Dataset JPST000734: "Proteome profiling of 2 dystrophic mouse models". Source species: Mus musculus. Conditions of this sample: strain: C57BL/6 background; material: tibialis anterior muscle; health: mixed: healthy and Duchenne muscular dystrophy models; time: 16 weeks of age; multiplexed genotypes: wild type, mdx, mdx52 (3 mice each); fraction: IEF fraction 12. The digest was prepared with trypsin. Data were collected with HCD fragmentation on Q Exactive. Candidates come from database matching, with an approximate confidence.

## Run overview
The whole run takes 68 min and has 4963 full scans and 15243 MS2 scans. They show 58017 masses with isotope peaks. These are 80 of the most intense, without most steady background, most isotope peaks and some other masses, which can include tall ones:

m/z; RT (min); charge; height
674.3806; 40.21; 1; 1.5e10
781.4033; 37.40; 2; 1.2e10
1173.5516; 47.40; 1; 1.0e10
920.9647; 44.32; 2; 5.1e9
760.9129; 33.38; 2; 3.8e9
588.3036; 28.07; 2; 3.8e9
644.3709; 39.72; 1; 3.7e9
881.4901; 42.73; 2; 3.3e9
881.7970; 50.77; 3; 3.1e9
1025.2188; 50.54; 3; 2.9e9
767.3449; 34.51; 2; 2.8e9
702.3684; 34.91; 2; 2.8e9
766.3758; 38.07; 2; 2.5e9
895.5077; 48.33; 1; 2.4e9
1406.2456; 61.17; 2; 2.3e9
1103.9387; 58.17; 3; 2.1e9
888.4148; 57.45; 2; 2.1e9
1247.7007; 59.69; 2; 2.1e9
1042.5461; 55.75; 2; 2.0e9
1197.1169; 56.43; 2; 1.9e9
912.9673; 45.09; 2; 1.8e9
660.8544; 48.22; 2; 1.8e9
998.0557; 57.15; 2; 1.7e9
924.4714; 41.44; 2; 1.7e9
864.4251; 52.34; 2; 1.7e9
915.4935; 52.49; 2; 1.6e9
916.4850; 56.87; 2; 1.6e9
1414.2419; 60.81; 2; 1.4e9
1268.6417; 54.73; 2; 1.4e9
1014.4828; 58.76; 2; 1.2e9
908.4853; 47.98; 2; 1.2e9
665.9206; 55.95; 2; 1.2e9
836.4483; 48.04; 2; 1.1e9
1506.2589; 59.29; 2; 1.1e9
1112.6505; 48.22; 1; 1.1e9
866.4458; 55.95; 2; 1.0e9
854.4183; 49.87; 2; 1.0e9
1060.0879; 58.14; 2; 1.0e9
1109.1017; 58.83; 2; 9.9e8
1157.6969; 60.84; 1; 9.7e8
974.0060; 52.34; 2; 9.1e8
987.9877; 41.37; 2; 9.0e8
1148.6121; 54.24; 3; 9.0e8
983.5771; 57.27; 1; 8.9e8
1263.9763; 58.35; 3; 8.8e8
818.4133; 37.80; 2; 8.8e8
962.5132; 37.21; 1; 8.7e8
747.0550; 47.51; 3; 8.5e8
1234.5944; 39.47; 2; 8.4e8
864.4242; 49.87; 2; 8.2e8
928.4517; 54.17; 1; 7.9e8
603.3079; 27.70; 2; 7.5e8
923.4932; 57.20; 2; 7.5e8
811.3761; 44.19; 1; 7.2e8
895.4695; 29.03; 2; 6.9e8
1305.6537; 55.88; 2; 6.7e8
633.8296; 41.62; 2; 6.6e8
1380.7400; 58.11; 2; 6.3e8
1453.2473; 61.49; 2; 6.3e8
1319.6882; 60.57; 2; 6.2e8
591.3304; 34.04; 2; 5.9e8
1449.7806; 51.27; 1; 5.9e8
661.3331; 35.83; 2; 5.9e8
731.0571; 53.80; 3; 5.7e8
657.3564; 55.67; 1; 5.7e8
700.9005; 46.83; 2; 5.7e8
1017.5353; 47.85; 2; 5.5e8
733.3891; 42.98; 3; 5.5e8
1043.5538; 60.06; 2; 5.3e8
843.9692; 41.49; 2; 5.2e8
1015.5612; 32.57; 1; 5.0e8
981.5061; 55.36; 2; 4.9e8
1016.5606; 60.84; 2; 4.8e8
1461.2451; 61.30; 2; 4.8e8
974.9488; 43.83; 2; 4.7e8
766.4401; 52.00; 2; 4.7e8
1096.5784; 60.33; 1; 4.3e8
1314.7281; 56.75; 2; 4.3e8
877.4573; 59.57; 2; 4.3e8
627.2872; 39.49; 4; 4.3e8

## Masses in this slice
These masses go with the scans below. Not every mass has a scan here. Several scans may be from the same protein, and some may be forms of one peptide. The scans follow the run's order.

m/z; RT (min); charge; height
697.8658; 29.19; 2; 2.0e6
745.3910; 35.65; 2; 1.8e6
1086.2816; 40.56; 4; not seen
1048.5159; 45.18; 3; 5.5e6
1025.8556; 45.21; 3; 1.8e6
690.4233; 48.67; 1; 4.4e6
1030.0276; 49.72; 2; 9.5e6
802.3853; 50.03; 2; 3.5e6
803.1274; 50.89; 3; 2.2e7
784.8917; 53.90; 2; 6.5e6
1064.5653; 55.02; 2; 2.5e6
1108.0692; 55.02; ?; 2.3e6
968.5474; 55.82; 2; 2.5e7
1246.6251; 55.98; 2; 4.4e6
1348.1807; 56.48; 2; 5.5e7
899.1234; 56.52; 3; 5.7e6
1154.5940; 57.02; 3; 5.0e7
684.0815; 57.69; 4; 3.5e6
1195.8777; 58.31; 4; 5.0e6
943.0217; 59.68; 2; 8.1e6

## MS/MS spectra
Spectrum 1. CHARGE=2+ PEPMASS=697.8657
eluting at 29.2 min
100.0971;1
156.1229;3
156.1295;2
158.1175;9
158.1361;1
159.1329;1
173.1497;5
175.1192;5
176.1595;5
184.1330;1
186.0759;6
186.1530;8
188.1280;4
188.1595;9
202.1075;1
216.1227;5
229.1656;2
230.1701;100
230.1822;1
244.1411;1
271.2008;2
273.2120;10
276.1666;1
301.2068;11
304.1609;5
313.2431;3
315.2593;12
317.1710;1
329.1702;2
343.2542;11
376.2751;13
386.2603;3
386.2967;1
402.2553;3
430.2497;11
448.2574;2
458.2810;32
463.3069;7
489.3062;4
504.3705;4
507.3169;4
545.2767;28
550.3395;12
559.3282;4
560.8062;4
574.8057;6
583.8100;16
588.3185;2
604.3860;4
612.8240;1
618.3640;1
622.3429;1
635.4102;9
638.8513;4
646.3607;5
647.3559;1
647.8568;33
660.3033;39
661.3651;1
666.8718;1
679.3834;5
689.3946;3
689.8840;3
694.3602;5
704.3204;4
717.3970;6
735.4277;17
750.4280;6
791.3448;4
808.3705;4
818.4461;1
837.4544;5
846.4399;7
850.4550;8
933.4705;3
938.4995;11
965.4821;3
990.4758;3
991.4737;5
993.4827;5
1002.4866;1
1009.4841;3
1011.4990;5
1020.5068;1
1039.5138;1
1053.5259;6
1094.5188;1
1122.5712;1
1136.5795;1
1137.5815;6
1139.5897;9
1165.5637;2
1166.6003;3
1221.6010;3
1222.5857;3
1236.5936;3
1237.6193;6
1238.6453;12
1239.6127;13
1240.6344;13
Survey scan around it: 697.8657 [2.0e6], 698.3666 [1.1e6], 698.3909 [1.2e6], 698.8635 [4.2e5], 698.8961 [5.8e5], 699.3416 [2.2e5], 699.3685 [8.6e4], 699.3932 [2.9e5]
Peaks accounted for:
ion	m/z
y(1)	376.2751
y(2)	604.3860
y(3)	735.4277
y(4)	850.4550
y(5)	965.4821
y(6)	1094.5188
b(1)	301.2068
b(2)	430.2497
b(3)	545.2767
b(4)	660.3033
b(5)	791.3448
a(1)	273.2120
a(2)	402.2553
cleaved tag	230.1701
Best candidate: [TMT6plex]-AEDDMK[Succinyl]K[TMT6plex] (confidence 90%)
From: Troponin T, fast skeletal muscle (Tnnt3, Q9QZ47)

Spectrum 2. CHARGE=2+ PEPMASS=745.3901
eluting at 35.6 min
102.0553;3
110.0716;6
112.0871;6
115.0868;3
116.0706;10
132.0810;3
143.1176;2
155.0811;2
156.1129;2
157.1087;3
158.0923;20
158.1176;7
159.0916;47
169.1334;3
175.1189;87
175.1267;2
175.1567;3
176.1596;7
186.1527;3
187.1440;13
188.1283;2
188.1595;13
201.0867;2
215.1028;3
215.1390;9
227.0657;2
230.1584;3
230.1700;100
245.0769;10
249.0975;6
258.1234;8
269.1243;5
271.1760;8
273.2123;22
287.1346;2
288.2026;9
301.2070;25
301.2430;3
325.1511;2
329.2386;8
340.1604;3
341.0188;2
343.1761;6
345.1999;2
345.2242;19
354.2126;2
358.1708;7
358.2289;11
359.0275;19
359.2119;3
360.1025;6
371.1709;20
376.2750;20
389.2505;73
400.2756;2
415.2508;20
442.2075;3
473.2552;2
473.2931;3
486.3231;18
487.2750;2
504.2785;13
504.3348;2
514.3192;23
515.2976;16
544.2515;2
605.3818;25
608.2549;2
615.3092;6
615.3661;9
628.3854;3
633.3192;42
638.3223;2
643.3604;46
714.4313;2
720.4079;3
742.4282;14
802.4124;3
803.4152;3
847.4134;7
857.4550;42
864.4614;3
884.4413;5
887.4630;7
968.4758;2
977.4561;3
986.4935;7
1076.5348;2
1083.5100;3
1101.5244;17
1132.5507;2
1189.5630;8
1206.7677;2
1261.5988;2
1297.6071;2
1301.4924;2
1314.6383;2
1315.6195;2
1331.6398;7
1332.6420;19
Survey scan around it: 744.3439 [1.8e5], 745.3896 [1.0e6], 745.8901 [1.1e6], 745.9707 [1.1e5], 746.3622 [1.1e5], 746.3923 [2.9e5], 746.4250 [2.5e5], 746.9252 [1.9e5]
Peaks accounted for:
ion	m/z
y(1)	175.1189
y(2)	288.2026
y(3)	389.2505
y(4)	504.2785
y(5)	633.3192
y(7)	847.4134
y(10)	1132.5507
y(11)	1189.5630
b(1)	301.2070
b(2)	358.2289
b(3)	415.2508
b(4)	514.3192
b(5)	643.3604
b(6)	742.4282
b(7)	857.4550
b(8)	986.4935
b(9)	1101.5244
y(1)-H2O	157.1087
y(1)-NH3	158.0923
y(2)-NH3	271.1760
y(5)-H2O	615.3092
b(9)-H2O	1083.5100
a(1)	273.2123
a(4)	486.3231
a(5)	615.3661
a(6)	714.4313
internal TI-CO	187.1440
internal VD	215.1028
internal TI	215.1390
internal DE-H2O	227.0657
internal DE	245.0769
internal DED	360.1025
imm. E	102.0553
imm. R-NH3	112.0871
cleaved tag	230.1700
Best candidate: [TMT6plex]-AGGVEVDEDTIR (confidence 99%)
From: Heparan-sulfate 6-O-sulfotransferase 1 (Hs6st1, Q9QYK5)

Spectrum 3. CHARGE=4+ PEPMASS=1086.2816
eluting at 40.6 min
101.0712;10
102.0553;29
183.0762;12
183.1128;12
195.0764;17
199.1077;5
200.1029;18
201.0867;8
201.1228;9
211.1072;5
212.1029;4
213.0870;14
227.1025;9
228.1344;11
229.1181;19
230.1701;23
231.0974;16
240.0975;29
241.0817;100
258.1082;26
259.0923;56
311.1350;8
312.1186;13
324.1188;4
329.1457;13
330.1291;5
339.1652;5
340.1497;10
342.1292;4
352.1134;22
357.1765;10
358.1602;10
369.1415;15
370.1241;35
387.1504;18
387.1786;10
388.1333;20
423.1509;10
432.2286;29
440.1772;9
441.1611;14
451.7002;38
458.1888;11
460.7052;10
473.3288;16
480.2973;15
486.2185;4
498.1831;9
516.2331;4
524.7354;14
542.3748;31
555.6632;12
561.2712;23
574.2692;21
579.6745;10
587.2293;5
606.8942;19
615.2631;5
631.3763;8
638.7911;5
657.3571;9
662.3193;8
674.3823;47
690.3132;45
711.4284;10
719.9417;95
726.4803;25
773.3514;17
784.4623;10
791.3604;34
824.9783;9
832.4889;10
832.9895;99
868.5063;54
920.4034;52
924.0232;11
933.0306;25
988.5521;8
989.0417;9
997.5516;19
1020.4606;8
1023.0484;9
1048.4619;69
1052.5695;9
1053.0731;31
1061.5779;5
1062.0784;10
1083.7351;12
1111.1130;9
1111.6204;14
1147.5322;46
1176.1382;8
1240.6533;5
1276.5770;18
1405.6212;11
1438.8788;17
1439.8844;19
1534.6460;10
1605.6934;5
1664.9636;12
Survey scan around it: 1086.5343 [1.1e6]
Peaks accounted for:
ion	m/z
y(2)	473.3288
y(4)	726.4803
y(5)	1083.7351
y(5)²⁺	542.3748
y(6)²⁺	606.8942
y(8)	1438.8788
y(8)²⁺	719.9417
y(8)³⁺	480.2973
y(9)²⁺	784.4623
y(10)	1664.9636
y(10)²⁺	832.9895
y(10)³⁺	555.6632
y(11)²⁺	868.5063
y(12)²⁺	933.0306
y(13)²⁺	997.5516
y(14)²⁺	1061.5779
y(15)²⁺	1111.1130
b(2)	432.2286
b(3)	561.2712
b(4)	690.3132
b(5)	791.3604
b(6)	920.4034
b(7)	1048.4619
b(8)	1147.5322
b(9)	1276.5770
b(10)	1405.6212
b(11)	1534.6460
b(12)	1605.6934
y(8)-NH3²⁺	711.4284
y(12)-H2O²⁺	924.0232
y(13)-H2O²⁺	988.5521
y(13)-NH3²⁺	989.0417
y(14)-H2O²⁺	1052.5695
y(14)-NH3²⁺	1053.0731
b(5)-H2O	773.3514
a(4)	662.3193
a(7)	1020.4606
internal EA-H2O	183.0762
internal PE-CO	199.1077
internal AQ	200.1029
internal EA	201.0867
internal VE-CO	201.1228
internal VE-H2O	211.1072
internal ET-H2O	213.0870
internal PE	227.1025
internal QV	228.1344
internal VE	229.1181
internal ET	231.0974
internal EQ-H2O	240.0975
internal EE-H2O	241.0817
internal EQ	258.1082
internal EE	259.0923
internal EAQ-H2O	311.1350
internal EEA-H2O	312.1186
internal EAQ	329.1457
internal EEA	330.1291
internal EQV-H2O	339.1652
internal VEE-H2O	340.1497
internal EQV	357.1765
internal VEE	358.1602
internal QEE-H2O	369.1415
internal EEE-H2O	370.1241
internal QEE	387.1504
internal EEE	388.1333
internal EEAQ	458.1888
internal EQVE	486.2185
imm. Q	101.0712
imm. E	102.0553
cleaved tag	230.1701
y(14)²⁺ iso1	1062.0784
y(15)²⁺ iso1	1111.6204
y(8) iso1	1439.8844
Best candidate: [TMT6plex]-SDEETEQVEEEAQEEEVQEEAPEPEEK[TMT6plex]PRPK[TMT6plex] via the M+1 peak (confidence 98%)
From: a variant or close relative of Troponin T, fast skeletal muscle (Tnnt3, Q9QZ47)

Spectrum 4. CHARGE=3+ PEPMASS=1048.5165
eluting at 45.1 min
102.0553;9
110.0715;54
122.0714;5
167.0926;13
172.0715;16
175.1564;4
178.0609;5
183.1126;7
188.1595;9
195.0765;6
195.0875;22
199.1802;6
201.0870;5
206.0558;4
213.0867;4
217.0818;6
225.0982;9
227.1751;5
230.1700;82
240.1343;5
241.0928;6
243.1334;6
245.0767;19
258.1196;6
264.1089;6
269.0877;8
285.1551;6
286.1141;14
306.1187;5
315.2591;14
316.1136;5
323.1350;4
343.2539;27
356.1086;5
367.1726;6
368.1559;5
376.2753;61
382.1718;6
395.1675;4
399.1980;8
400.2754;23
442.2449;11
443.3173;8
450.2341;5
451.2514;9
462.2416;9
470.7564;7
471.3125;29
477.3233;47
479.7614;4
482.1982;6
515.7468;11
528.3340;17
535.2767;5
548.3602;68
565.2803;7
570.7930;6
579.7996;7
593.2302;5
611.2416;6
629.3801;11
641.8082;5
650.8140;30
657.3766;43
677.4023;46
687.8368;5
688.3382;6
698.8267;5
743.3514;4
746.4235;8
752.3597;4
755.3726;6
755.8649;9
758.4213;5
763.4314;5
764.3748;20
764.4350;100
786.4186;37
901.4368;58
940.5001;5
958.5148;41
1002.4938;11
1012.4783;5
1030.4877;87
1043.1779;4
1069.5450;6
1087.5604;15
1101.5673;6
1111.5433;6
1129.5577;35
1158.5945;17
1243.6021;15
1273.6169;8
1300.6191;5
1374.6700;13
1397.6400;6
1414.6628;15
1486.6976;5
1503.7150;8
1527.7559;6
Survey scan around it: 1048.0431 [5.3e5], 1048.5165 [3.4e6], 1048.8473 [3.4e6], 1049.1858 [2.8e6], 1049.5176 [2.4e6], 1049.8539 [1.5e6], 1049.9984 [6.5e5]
Peaks accounted for:
ion	m/z
y(1)	376.2753
y(2)	477.3233
y(3)	548.3602
y(4)	677.4023
y(5)	764.4350
y(6)²⁺	451.2514
y(7)	958.5148
y(7)²⁺	479.7614
y(8)	1087.5604
y(9)	1158.5945
y(9)²⁺	579.7996
y(10)	1273.6169
y(11)	1374.6700
y(11)²⁺	687.8368
y(12)	1503.7150
y(12)²⁺	752.3597
b(1)	343.2539
b(2)	400.2754
b(3)	471.3125
b(4)	528.3340
b(5)	657.3766
b(6)	786.4186
b(8)	1030.4877
b(9)	1129.5577
b(10)	1243.6021
b(11)	1300.6191
b(12)	1414.6628
b(13)	1527.7559
y(5)-H2O	746.4235
y(6)-H2O²⁺	442.2449
y(7)-H2O	940.5001
y(7)-H2O²⁺	470.7564
y(8)-H2O	1069.5450
y(8)-H2O²⁺	535.2767
y(9)-H2O²⁺	570.7930
y(12)-NH3	1486.6976
y(12)-H2O²⁺	743.3514
b(8)-H2O	1012.4783
b(9)-H2O	1111.5433
b(12)-NH3	1397.6400
a(1)	315.2591
a(3)	443.3173
a(5)	629.3801
a(6)	758.4213
a(8)	1002.4938
a(9)	1101.5673
internal GH-CO	167.0926
internal NG	172.0715
internal GH	195.0875
internal LL-CO	199.1802
internal AE	201.0870
internal TD	217.0818
internal HS	225.0982
internal LL	227.1751
internal LE	243.1334
internal ED	245.0767
internal GNL	285.1551
internal NGN	286.1141
internal GEE	316.1136
internal AEGH	395.1675
internal NGNL	399.1980
imm. E	102.0553
imm. H	110.0715
cleaved tag	230.1700
y(11)²⁺ iso1	688.3382
Best candidate: [TMT6plex]-LGAGEEDEVNGNLLETDAEGHSEATK[TMT6plex] (confidence 99%)
From: Dystonin (Dst, Q91ZU6)

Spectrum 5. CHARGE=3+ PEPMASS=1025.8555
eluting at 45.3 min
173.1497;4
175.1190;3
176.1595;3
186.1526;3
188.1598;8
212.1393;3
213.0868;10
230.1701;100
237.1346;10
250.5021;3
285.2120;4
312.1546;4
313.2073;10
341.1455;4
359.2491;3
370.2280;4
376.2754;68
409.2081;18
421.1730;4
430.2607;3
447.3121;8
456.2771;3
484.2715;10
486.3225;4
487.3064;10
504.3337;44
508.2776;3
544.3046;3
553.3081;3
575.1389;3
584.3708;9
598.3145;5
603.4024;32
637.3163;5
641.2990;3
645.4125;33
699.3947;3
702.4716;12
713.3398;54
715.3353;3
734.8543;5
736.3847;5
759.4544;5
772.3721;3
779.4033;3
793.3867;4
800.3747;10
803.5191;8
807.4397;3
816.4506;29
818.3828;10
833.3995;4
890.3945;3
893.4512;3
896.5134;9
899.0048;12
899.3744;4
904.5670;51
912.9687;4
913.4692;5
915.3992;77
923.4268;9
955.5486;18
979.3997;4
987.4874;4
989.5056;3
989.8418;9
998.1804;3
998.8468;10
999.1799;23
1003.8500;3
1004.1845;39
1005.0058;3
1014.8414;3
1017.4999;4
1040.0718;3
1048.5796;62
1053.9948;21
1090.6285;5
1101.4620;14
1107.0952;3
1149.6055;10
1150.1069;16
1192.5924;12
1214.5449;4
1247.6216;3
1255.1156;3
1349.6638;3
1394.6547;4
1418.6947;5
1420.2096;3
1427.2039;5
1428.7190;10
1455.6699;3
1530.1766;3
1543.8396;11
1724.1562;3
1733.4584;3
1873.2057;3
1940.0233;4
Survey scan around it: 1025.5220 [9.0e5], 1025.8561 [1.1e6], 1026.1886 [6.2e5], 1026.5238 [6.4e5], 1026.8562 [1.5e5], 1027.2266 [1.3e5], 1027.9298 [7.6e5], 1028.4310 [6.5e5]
Peaks accounted for:
ion	m/z
y(1)	376.2754
y(2)	504.3337
y(3)	603.4024
y(4)	702.4716
y(5)	803.5191
y(6)	904.5670
y(8)	1090.6285
y(12)	1543.8396
y(14)²⁺	899.0048
y(15)²⁺	955.5486
y(17)²⁺	1048.5796
y(19)²⁺	1149.6055
y(23)²⁺	1349.6638
b(7)	979.3997
y(1)-NH3	359.2491
y(2)-H2O	486.3225
y(2)-NH3	487.3064
y(17)-NH3²⁺	1040.0718
b(2)-CH4SO	370.2280
b(3)-CH4SO	484.2715
b(4)-CH4SO	598.3145
b(5)-CH4SO	713.3398
b(6)-CH4SO	800.3747
b(7)-CH4SO	915.3992
b(9)-CH4SO	1101.4620
b(10)-CH4SO	1214.5449
p-CH4SO³⁺	1004.1845
internal PEN	341.1455
cleaved tag	230.1701
y(19)²⁺ iso1	1150.1069
Best candidate: [TMT6plex]-M[Oxidation]GNNDSN[Deamidated]GELPRPENLADTTVVQK[TMT6plex] via the M+1 peak (confidence 90%)
From: Dystonin (Dst, Q91ZU6)

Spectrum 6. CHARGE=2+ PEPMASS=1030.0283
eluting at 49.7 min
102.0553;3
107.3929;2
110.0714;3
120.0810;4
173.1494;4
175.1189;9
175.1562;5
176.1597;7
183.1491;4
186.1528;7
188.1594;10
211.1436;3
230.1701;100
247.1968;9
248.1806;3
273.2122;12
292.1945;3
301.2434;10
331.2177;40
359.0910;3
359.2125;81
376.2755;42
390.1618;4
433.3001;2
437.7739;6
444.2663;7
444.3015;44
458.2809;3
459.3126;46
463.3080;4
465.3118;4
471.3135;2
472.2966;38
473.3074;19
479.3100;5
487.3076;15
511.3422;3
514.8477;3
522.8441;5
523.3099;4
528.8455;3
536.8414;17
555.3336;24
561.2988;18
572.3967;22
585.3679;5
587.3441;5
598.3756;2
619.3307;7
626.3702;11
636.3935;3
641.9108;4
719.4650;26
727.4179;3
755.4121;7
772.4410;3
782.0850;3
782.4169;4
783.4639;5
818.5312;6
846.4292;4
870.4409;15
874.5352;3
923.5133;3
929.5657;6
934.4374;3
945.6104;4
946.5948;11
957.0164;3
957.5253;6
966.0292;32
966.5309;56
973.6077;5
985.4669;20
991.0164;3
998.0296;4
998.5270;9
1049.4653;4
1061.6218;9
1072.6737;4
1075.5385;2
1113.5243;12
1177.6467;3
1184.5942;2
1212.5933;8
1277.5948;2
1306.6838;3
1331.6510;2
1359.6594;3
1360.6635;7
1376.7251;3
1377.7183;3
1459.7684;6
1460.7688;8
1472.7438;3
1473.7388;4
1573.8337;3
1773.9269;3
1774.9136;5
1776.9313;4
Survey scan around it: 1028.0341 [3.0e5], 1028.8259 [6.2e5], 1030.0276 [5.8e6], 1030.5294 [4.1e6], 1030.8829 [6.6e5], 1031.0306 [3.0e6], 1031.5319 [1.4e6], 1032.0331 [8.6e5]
Peaks accounted for:
ion	m/z
y(1)	376.2755
y(2)	523.3099
y(3)	636.3935
y(4)	783.4639
b(1)	359.2125
b(2)	472.2966
b(3)	619.3307
b(6)	934.4374
b(7)	1049.4653
y(2)-CH4SO	459.3126
y(3)-CH4SO	572.3967
y(4)-CH4SO	719.4650
y(5)-CH4SO	818.5312
y(6)-CH4SO	946.5948
y(7)-CH4SO	1061.6218
y(10)-CH4SO	1376.7251
b(3)-CH4SO	555.3336
b(4)-CH4SO	626.3702
b(5)-CH4SO	755.4121
b(6)-CH4SO	870.4409
b(7)-CH4SO	985.4669
b(8)-CH4SO	1113.5243
b(9)-CH4SO	1212.5933
b(10)-CH4SO	1359.6594
b(11)-CH4SO	1472.7438
a(1)	331.2177
a(2)	444.3015
p-CH4SO²⁺	998.0296
imm. E	102.0553
imm. F	120.0810
cleaved tag	230.1701
y(10)-CH4SO iso1	1377.7183
b(11)-CH4SO iso1	1473.7388
Best candidate: [TMT6plex]-EIM[Oxidation]AEDDQVFLM[Oxidation]K[TMT6plex] (confidence 99%)
From: Cytoplasmic dynein 1 light intermediate chain 1 (Dync1li1, Q8R1Q8)

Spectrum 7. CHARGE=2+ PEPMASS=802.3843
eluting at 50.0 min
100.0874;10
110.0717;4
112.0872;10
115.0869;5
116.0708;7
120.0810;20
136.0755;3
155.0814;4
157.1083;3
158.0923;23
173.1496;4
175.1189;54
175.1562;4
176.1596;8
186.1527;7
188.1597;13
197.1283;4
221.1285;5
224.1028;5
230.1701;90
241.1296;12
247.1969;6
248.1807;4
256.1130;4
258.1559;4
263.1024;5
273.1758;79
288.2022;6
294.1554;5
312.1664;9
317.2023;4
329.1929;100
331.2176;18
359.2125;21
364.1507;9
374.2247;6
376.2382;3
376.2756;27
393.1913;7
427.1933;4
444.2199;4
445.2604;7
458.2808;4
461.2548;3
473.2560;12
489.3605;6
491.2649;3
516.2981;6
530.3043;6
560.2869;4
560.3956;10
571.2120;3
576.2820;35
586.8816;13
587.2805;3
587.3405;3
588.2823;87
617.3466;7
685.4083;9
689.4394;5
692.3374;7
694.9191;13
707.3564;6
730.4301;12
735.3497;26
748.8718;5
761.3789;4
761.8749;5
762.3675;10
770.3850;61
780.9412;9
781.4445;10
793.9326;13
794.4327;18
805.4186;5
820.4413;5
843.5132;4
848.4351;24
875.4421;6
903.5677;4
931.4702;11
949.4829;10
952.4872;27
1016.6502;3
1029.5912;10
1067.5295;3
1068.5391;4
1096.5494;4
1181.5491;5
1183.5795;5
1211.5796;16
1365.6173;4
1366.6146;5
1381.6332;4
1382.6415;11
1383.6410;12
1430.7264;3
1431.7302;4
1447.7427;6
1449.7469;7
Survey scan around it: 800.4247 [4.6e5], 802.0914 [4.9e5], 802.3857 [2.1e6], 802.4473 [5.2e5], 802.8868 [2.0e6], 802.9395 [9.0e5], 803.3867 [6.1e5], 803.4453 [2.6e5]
Peaks accounted for:
ion	m/z
y(1)	175.1189
y(3)	393.1913
b(1)	359.2125
b(2)	473.2560
b(3)	588.2823
b(4)	735.3497
b(5)	848.4351
b(6)	949.4829
b(7)	1096.5494
b(8)	1211.5796
y(1)-H2O	157.1083
y(1)-NH3	158.0923
y(2)-CH4SO	258.1559
y(3)-CH4SO	329.1929
y(4)-CH4SO	444.2199
y(6)-CH4SO	692.3374
y(7)-CH4SO	805.4186
y(8)-CH4SO	952.4872
b(6)-H2O	931.4702
a(1)	331.2176
a(2)	445.2604
a(3)	560.2869
a(4)	707.3564
a(5)	820.4413
a(8)	1183.5795
p-CH4SO²⁺	770.3850
internal TFD	364.1507
imm. R-NH3	112.0872
imm. F	120.0810
cleaved tag	230.1701
Best candidate: [TMT6plex]-ENDFLTFDAM[Oxidation]R (confidence 99%)
From: General transcription and DNA repair factor IIH helicase subunit XPD (Ercc2, O08811)

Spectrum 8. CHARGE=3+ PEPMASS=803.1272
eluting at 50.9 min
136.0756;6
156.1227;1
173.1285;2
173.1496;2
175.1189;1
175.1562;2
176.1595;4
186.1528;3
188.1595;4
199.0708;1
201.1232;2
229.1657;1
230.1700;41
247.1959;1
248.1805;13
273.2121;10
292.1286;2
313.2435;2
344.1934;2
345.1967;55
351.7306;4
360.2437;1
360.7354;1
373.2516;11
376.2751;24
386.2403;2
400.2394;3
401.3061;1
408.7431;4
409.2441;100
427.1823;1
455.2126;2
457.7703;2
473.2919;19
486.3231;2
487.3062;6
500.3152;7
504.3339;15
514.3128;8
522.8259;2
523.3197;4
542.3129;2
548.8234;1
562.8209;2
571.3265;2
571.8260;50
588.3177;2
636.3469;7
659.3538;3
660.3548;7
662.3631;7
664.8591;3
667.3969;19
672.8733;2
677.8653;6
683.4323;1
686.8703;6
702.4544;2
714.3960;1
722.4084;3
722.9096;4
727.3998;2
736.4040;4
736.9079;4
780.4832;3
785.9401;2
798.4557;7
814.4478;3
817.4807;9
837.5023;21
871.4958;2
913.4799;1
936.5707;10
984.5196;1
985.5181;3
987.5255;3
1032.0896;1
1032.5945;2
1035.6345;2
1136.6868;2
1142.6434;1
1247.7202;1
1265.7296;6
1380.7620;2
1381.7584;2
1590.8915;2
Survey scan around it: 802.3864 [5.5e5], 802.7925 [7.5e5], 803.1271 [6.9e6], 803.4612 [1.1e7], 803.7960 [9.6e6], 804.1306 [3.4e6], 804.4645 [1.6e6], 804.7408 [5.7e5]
Peaks accounted for:
ion	m/z
y(1)	376.2751
y(2)	504.3339
y(3)	667.3969
y(4)	780.4832
y(5)	837.5023
y(6)	936.5707
y(7)	1035.6345
y(8)	1136.6868
y(14)²⁺	1032.5945
b(7)²⁺	636.3469
b(8)²⁺	686.8703
b(9)²⁺	736.4040
b(10)²⁺	785.9401
b(11)²⁺	814.4478
y(2)-H2O	486.3231
y(2)-NH3	487.3062
b(3)-NH3²⁺	400.2394
b(8)-H2O²⁺	677.8653
b(9)-H2O²⁺	727.3998
imm. Y	136.0756
cleaved tag	230.1700
b(9)²⁺ iso1	736.9079
Best candidate: [TMT6plex]-NK[TMT6plex]DP[Oxidation]LNDTVVGLYQK[TMT6plex] (confidence 35%)
From: Myosin-8 (Myh8, P13542), if the peptide is right

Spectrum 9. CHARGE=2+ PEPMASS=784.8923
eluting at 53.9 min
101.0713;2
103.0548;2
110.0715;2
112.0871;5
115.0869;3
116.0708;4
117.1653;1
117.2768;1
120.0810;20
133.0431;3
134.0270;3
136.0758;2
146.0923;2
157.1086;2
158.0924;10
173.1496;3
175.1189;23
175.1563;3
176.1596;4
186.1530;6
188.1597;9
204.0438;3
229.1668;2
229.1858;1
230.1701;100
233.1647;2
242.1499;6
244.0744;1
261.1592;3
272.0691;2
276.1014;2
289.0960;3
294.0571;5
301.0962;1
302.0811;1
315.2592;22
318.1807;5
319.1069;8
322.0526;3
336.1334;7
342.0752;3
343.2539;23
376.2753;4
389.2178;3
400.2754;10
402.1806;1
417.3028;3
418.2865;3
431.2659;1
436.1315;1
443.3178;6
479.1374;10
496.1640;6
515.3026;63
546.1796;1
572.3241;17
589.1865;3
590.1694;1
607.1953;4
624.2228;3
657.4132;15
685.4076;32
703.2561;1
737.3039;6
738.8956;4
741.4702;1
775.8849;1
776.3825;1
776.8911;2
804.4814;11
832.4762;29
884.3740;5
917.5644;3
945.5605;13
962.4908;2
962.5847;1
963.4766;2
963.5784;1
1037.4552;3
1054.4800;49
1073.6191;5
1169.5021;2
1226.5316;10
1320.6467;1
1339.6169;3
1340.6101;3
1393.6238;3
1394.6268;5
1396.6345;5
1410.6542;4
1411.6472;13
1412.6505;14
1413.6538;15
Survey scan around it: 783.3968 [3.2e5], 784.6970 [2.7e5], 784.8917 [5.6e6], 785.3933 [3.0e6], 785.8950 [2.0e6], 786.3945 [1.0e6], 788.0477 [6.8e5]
Peaks accounted for:
ion	m/z
y(1)	175.1189
y(4)	624.2228
y(5)	737.3039
y(6)	884.3740
y(8)	1054.4800
y(9)	1169.5021
y(10)	1226.5316
b(1)	343.2539
b(2)	400.2754
b(3)	515.3026
b(4)	572.3241
b(5)	685.4076
b(6)	832.4762
b(7)	945.5605
y(1)-H2O	157.1086
y(1)-NH3	158.0924
y(4)-NH3	607.1953
y(8)-NH3	1037.4552
a(1)	315.2592
a(5)	657.4132
a(6)	804.4814
a(7)	917.5644
p-H2O²⁺	775.8849
p-NH3²⁺	776.3825
internal LF-CO	233.1647
internal LF	261.1592
internal GLF	318.1807
internal GLFL	431.2659
imm. R-NH3	112.0871
imm. F	120.0810
imm. C(cam)	133.0431
cleaved tag	230.1701
p-NH3²⁺ iso1	776.8911
Best candidate: [TMT6plex]-LGDGLFLQ[Deamidated]C[Carbamidomethyl]C[Carbamidomethyl]R (confidence 50%); else [TMT6plex]-LGDGLFLQC[Carbamidomethyl]C[Carbamidomethyl]R[Deamidated] (confidence 40%)
Localization is not certain.
From: Isocitrate dehydrogenase [NAD] subunit gamma 1, mitochondrial (Idh3g, P70404)

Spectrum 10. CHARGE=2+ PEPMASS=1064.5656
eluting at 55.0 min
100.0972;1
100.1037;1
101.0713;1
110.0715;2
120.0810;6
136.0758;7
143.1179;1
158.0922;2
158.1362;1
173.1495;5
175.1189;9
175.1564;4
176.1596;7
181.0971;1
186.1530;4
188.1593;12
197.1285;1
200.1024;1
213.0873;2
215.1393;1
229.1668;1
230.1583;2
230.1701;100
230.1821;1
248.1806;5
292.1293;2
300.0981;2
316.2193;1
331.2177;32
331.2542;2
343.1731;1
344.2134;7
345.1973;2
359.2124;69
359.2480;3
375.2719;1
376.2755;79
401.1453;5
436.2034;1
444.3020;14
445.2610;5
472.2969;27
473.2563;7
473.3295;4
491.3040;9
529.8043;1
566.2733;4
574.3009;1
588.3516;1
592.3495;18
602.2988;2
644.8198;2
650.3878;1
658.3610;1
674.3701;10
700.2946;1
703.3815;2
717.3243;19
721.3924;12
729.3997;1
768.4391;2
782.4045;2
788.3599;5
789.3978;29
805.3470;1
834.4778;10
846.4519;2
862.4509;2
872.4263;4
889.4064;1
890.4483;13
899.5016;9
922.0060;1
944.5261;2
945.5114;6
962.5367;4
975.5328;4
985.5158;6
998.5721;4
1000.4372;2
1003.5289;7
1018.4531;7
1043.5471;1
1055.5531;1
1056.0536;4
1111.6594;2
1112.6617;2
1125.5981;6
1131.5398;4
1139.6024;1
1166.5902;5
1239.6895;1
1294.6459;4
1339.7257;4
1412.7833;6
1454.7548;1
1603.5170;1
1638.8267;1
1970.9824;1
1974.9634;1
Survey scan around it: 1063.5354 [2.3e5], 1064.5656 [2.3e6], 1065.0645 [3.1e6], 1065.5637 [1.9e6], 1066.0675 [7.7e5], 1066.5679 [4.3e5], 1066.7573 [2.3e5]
Peaks accounted for:
ion	m/z
y(1)	376.2755
y(2)	491.3040
y(3)	592.3495
y(4)	721.3924
y(5)	834.4778
y(6)	962.5367
y(7)	1125.5981
y(9)	1339.7257
y(10)	1454.7548
b(1)	359.2124
b(2)	472.2969
b(3)	674.3701
b(4)	789.3978
b(5)	890.4483
b(6)	1003.5289
b(7)	1166.5902
b(8)	1294.6459
y(1)-NH3	359.2480
y(4)-H2O	703.3815
y(6)-H2O	944.5261
y(6)-NH3	945.5114
y(6)-NH3²⁺	473.2563
y(11)-H2O	1638.8267
b(5)-H2O	872.4263
b(6)-H2O	985.5158
a(1)	331.2177
a(2)	444.3020
a(5)	862.4509
a(6)	975.5328
p-H2O²⁺	1055.5531
p-NH3²⁺	1056.0536
internal TL-H2O	197.1285
internal TL	215.1393
internal YQ	292.1293
imm. Q	101.0713
imm. Y	136.0758
cleaved tag	230.1701
Best candidate: [TMT6plex]-ELW[Oxidation]DTLYQLETDK[TMT6plex] (confidence 90%)
From: Troponin T, fast skeletal muscle (Tnnt3, Q9QZ47)

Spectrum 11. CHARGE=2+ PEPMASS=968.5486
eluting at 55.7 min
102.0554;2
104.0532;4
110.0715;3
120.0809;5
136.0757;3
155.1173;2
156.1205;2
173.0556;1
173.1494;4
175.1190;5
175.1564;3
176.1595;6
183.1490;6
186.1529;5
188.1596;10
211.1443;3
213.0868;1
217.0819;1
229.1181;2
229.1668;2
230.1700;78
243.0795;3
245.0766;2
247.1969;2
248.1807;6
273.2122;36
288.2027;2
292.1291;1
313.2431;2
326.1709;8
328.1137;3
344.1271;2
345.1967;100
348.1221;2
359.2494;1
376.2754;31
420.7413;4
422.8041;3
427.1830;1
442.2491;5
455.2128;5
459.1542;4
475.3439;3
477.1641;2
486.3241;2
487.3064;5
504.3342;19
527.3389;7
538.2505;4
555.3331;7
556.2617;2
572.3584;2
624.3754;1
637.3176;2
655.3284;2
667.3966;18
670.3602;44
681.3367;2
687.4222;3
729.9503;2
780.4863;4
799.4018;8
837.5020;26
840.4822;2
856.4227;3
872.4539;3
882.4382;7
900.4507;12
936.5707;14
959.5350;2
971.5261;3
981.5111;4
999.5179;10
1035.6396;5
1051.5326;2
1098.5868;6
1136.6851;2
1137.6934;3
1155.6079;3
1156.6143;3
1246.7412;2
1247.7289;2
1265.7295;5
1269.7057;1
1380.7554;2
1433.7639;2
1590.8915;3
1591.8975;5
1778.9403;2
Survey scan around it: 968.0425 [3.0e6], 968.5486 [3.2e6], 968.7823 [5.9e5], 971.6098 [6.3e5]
Peaks accounted for: none
Best candidate: no reliable match

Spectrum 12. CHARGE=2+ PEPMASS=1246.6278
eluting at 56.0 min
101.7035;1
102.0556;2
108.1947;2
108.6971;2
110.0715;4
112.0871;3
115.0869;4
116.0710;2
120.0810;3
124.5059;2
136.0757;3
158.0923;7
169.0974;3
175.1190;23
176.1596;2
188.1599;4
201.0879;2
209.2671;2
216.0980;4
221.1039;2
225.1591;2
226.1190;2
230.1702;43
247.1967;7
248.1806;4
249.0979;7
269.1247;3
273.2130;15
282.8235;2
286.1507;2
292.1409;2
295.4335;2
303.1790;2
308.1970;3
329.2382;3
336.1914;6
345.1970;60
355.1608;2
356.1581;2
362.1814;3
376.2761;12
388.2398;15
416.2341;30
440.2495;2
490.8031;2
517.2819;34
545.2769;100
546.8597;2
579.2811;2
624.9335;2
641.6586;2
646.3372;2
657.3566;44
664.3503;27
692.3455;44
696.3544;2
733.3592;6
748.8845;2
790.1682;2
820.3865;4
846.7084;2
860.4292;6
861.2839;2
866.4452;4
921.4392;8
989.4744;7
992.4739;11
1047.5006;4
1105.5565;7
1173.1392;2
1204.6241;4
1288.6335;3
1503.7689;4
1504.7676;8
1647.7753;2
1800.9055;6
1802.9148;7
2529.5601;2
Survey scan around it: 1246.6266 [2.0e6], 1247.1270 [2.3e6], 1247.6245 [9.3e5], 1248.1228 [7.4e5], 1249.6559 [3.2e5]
Peaks accounted for:
ion	m/z
y(1)	175.1190
y(2)	303.1790
y(6)	733.3592
y(7)	820.3865
y(8)	921.4392
y(9)	992.4739
y(10)	1105.5565
y(11)	1204.6241
y(14)	1503.7689
y(17)	1800.9055
b(1)	345.1970
b(2)	416.2341
b(3)	545.2769
b(4)	692.3455
b(6)	860.4292
b(7)	989.4744
b(10)	1288.6335
y(1)-NH3	158.0923
y(2)-NH3	286.1507
a(2)	388.2398
a(3)	517.2819
a(4)	664.3503
internal PA	169.0974
internal AE	201.0879
internal SQ	216.0980
internal PAEG	355.1608
imm. E	102.0556
imm. R-NH3	112.0871
imm. F	120.0810
cleaved tag	230.1702
Best candidate: [TMT6plex]-DAEFPAEGLEVLATSSQQSQR (confidence 99%)
From: Protein prune homolog 2 (Prune2, Q52KR3)

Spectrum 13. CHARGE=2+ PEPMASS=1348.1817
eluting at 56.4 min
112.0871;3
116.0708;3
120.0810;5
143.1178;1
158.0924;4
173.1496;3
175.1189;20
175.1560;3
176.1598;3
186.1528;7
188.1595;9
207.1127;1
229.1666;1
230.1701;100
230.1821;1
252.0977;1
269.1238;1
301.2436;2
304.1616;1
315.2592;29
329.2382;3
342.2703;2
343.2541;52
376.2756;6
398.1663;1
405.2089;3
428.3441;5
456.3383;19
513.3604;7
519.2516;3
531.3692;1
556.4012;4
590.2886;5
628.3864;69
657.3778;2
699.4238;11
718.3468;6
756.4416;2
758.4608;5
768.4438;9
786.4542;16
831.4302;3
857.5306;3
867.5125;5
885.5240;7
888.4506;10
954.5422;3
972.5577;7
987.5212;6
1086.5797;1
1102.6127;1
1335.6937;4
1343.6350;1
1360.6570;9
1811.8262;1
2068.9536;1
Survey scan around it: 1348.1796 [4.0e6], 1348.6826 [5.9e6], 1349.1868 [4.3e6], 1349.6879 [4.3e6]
Peaks accounted for:
ion	m/z
y(1)	175.1189
y(2)	304.1616
y(3)	405.2089
y(4)	519.2516
y(5)	590.2886
y(6)	718.3468
y(7)	831.4302
y(8)	888.4506
y(9)	987.5212
y(10)	1086.5797
y(12)	1360.6570
b(1)	343.2541
b(2)	456.3383
b(3)	513.3604
b(4)	628.3864
b(5)	699.4238
b(6)	786.4542
b(7)	885.5240
b(8)	972.5577
b(11)	1335.6937
y(1)-NH3	158.0924
y(12)-NH3	1343.6350
b(6)-H2O	768.4438
b(7)-H2O	867.5125
b(8)-H2O	954.5422
a(1)	315.2592
a(2)	428.3441
a(6)	758.4608
a(7)	857.5306
imm. R-NH3	112.0871
imm. F	120.0810
cleaved tag	230.1701
Best candidate: [TMT6plex]-LLGDASVSFTDNC[Carbamidomethyl]VVGIQANTER (confidence 99%)
From: Fumarate hydratase, mitochondrial (Fh, P97807)

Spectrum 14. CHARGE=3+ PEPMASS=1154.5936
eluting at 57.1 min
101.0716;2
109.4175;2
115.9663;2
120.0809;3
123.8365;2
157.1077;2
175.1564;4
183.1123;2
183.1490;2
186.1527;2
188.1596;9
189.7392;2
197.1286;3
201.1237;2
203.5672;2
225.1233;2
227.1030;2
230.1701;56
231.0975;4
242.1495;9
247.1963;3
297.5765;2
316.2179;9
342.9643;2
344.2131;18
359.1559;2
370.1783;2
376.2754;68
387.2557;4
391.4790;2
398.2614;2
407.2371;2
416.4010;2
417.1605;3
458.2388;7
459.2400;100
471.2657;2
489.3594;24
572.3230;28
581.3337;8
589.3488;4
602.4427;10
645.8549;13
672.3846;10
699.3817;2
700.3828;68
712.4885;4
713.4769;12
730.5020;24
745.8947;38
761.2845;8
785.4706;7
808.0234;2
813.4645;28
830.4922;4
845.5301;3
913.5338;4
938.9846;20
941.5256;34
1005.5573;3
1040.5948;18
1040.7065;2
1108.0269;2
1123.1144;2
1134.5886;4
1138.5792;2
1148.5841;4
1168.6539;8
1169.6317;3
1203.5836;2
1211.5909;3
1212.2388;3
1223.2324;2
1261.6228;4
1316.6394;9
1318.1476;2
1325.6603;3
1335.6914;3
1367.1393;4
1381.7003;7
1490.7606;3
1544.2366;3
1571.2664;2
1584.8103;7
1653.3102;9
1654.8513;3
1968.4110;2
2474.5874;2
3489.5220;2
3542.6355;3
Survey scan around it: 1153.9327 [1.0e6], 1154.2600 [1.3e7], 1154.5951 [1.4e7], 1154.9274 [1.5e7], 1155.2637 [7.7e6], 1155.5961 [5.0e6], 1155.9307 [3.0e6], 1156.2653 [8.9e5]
Peaks accounted for:
ion	m/z
y(1)	376.2754
y(2)	489.3594
y(3)	602.4427
y(4)	730.5020
b(1)	344.2131
b(2)	459.2400
b(3)	572.3230
b(4)	700.3828
b(5)	813.4645
b(6)	941.5256
b(7)	1040.5948
b(8)	1168.6539
y(4)-H2O	712.4885
y(4)-NH3	713.4769
a(1)	316.2179
a(4)	672.3846
a(5)	785.4706
a(6)	913.5338
p-NH3³⁺	1148.5841
internal SL-H2O	183.1123
internal SL	201.1237
internal LQ	242.1495
imm. Q	101.0716
cleaved tag	230.1701
Best candidate: [TMT6plex]-NDLQLQVQSEADSLADAEERC[Carbamidomethyl]EQLIK[TMT6plex] via the M+1 peak (confidence 90%)
From: Myosin-8 (Myh8, P13542)

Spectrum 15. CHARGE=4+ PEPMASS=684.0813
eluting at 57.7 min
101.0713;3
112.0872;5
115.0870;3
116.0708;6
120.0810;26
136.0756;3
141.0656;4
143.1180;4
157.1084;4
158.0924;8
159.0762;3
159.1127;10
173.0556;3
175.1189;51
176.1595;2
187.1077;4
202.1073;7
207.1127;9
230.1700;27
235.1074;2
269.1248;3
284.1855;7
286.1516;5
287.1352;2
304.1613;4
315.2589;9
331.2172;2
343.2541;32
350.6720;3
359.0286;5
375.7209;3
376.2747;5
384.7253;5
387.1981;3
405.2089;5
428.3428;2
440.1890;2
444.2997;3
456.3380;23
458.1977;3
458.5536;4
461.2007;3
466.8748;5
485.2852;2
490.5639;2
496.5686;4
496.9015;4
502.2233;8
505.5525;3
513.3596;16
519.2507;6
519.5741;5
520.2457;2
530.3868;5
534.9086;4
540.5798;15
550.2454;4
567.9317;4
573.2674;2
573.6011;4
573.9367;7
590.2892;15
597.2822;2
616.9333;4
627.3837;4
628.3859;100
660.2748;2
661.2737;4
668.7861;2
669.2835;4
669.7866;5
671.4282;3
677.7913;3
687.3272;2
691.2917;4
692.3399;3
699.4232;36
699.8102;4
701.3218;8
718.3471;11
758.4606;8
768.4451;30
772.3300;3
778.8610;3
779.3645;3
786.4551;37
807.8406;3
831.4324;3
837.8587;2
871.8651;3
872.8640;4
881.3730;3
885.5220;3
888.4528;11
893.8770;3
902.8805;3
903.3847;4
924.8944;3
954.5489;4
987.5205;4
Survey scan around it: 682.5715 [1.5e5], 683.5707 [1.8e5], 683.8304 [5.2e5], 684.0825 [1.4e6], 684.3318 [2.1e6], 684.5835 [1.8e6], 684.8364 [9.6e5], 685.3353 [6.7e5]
Compared with scan 13, this peptide measures about 37.95 Da heavier. Recurring here: that scan's y(2), y(3), y(4), y(5), y(6), y(7), y(8) and y(9).
Peaks accounted for:
ion	m/z
y(1)	175.1189
y(2)	304.1613
y(3)	405.2089
y(4)	519.2507
y(5)	590.2892
y(6)	718.3471
y(7)	831.4324
y(8)	888.4528
y(9)	987.5205
y(14)²⁺	807.8406
y(15)²⁺	881.3730
y(16)²⁺	924.8944
b(1)	343.2541
b(2)	456.3380
b(3)	513.3596
b(4)	628.3859
b(5)	699.4232
b(6)	786.4551
b(7)	885.5220
y(1)-H2O	157.1084
y(1)-NH3	158.0924
y(2)-H2O	286.1516
y(2)-NH3	287.1352
y(3)-H2O	387.1981
y(4)-NH3	502.2233
y(5)-NH3	573.2674
y(6)-NH3	701.3218
y(6)-H2O²⁺	350.6720
y(15)-NH3²⁺	872.8640
b(6)-H2O	768.4451
b(8)-H2O	954.5489
a(1)	315.2589
a(2)	428.3428
a(5)	671.4282
a(6)	758.4606
internal AS-H2O	141.0656
internal AS	159.0762
internal SV-CO	159.1127
internal GD	173.0556
internal SV	187.1077
internal SF-CO	207.1127
internal SF	235.1074
imm. Q	101.0713
imm. R-NH3	112.0872
imm. F	120.0810
cleaved tag	230.1700
Best candidate: [TMT6plex]-LLGDASVSFTDNC[Carbamidomethyl]VVGIQANTER plus a calcium ion in place of two protons (+37.947 Da), site not determined (confidence 90%)
From: Fumarate hydratase, mitochondrial (Fh, P97807)

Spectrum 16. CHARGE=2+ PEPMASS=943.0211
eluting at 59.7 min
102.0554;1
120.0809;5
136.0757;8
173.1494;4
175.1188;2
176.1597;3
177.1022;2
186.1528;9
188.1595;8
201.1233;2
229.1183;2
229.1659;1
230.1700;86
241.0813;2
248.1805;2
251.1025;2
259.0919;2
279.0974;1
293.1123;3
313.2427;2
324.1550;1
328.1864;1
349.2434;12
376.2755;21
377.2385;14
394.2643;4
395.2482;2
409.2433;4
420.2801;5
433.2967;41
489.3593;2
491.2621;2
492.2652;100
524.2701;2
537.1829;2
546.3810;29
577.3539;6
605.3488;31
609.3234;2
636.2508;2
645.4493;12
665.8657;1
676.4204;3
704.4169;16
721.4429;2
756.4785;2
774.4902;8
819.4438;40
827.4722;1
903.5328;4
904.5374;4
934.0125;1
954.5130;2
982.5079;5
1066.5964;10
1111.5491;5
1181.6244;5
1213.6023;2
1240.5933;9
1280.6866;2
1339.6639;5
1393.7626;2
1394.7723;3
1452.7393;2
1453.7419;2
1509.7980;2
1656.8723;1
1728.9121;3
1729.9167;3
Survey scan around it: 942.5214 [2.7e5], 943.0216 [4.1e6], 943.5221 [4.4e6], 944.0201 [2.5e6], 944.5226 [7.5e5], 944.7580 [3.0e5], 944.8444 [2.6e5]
Peaks accounted for:
ion	m/z
y(1)	376.2755
y(2)	433.2967
y(3)	546.3810
y(4)	645.4493
y(5)	774.4902
y(6)	903.5328
y(7)	1066.5964
y(8)	1181.6244
y(9)	1280.6866
b(1)	377.2385
b(2)	492.2652
b(3)	605.3488
b(4)	704.4169
b(5)	819.4438
b(6)	982.5079
b(7)	1111.5491
b(8)	1240.5933
b(9)	1339.6639
b(10)	1452.7393
y(5)-H2O	756.4785
a(1)	349.2434
a(3)	577.3539
a(4)	676.4204
a(6)	954.5130
p-H2O²⁺	934.0125
internal DL-CO	201.1233
internal DL	229.1183
internal EE-H2O	241.0813
internal DY-CO	251.1025
internal EE	259.0919
internal DY	279.0974
internal YE	293.1123
internal DLV	328.1864
internal DYEE	537.1829
imm. E	102.0554
imm. F	120.0809
imm. Y	136.0757
cleaved tag	230.1700
y(6) iso1	904.5374
b(10) iso1	1453.7419
Best candidate: [TMT6plex]-FDLVDYEEVLGK[TMT6plex] (confidence 99%)
From: Aspartyl/asparaginyl beta-hydroxylase (Asph, Q8BSY0)

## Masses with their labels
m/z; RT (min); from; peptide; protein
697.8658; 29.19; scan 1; [TMT6plex]-AEDDMK[Succinyl]K[TMT6plex]; Tnnt3
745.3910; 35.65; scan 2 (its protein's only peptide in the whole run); [TMT6plex]-AGGVEVDEDTIR; Hs6st1 (rests on one peptide)
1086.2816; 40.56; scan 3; [TMT6plex]-SDEETEQVEEEAQEEEVQEEAPEPEEK[TMT6plex]PRPK[TMT6plex] via the M+1 peak; a variant or close relative of Tnnt3
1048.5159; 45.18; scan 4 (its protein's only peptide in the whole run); [TMT6plex]-LGAGEEDEVNGNLLETDAEGHSEATK[TMT6plex]; Dst (rests on one peptide)
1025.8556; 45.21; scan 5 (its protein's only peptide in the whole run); [TMT6plex]-M[Oxidation]GNNDSN[Deamidated]GELPRPENLADTTVVQK[TMT6plex] via the M+1 peak; Dst (rests on one peptide)
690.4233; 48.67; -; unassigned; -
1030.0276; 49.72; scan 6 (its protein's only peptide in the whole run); [TMT6plex]-EIM[Oxidation]AEDDQVFLM[Oxidation]K[TMT6plex]; Dync1li1 (rests on one peptide)
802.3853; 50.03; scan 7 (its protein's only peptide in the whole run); [TMT6plex]-ENDFLTFDAM[Oxidation]R; Ercc2 (rests on one peptide)
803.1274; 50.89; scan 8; [TMT6plex]-NK[TMT6plex]DP[Oxidation]LNDTVVGLYQK[TMT6plex] (only a guess); Myh8, if the peptide is right
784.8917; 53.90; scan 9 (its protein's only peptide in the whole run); [TMT6plex]-LGDGLFLQ[Deamidated]C[Carbamidomethyl]C[Carbamidomethyl]R (site uncertain); Idh3g (rests on one peptide)
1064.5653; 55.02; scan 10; [TMT6plex]-ELW[Oxidation]DTLYQLETDK[TMT6plex]; Tnnt3
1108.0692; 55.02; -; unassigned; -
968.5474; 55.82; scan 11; unassigned; -
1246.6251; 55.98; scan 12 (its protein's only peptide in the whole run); [TMT6plex]-DAEFPAEGLEVLATSSQQSQR; Prune2 (rests on one peptide)
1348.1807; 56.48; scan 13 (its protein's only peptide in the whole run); [TMT6plex]-LLGDASVSFTDNC[Carbamidomethyl]VVGIQANTER; Fh (rests on one peptide)
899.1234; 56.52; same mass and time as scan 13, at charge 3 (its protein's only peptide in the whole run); [TMT6plex]-LLGDASVSFTDNC[Carbamidomethyl]VVGIQANTER; Fh (rests on one peptide)
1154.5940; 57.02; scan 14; [TMT6plex]-NDLQLQVQSEADSLADAEERC[Carbamidomethyl]EQLIK[TMT6plex] via the M+1 peak; Myh8
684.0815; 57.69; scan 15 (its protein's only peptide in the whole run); [TMT6plex]-LLGDASVSFTDNC[Carbamidomethyl]VVGIQANTER and a calcium ion in place of two protons (+37.947 Da), position not fixed by the fragments; Fh (rests on one peptide)
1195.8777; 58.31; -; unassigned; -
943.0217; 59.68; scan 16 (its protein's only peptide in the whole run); [TMT6plex]-FDLVDYEEVLGK[TMT6plex]; Asph (rests on one peptide)

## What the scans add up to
- Scans 1, 3 and 10: 3 peptides of Troponin T, fast skeletal muscle (Tnnt3, Q9QZ47) or of its close relatives.
- Scans 4 and 5: 2 peptides of Dystonin (Dst, Q91ZU6). These scans cover residues 2094-2117 and 3744-3769 of its 7393 residues.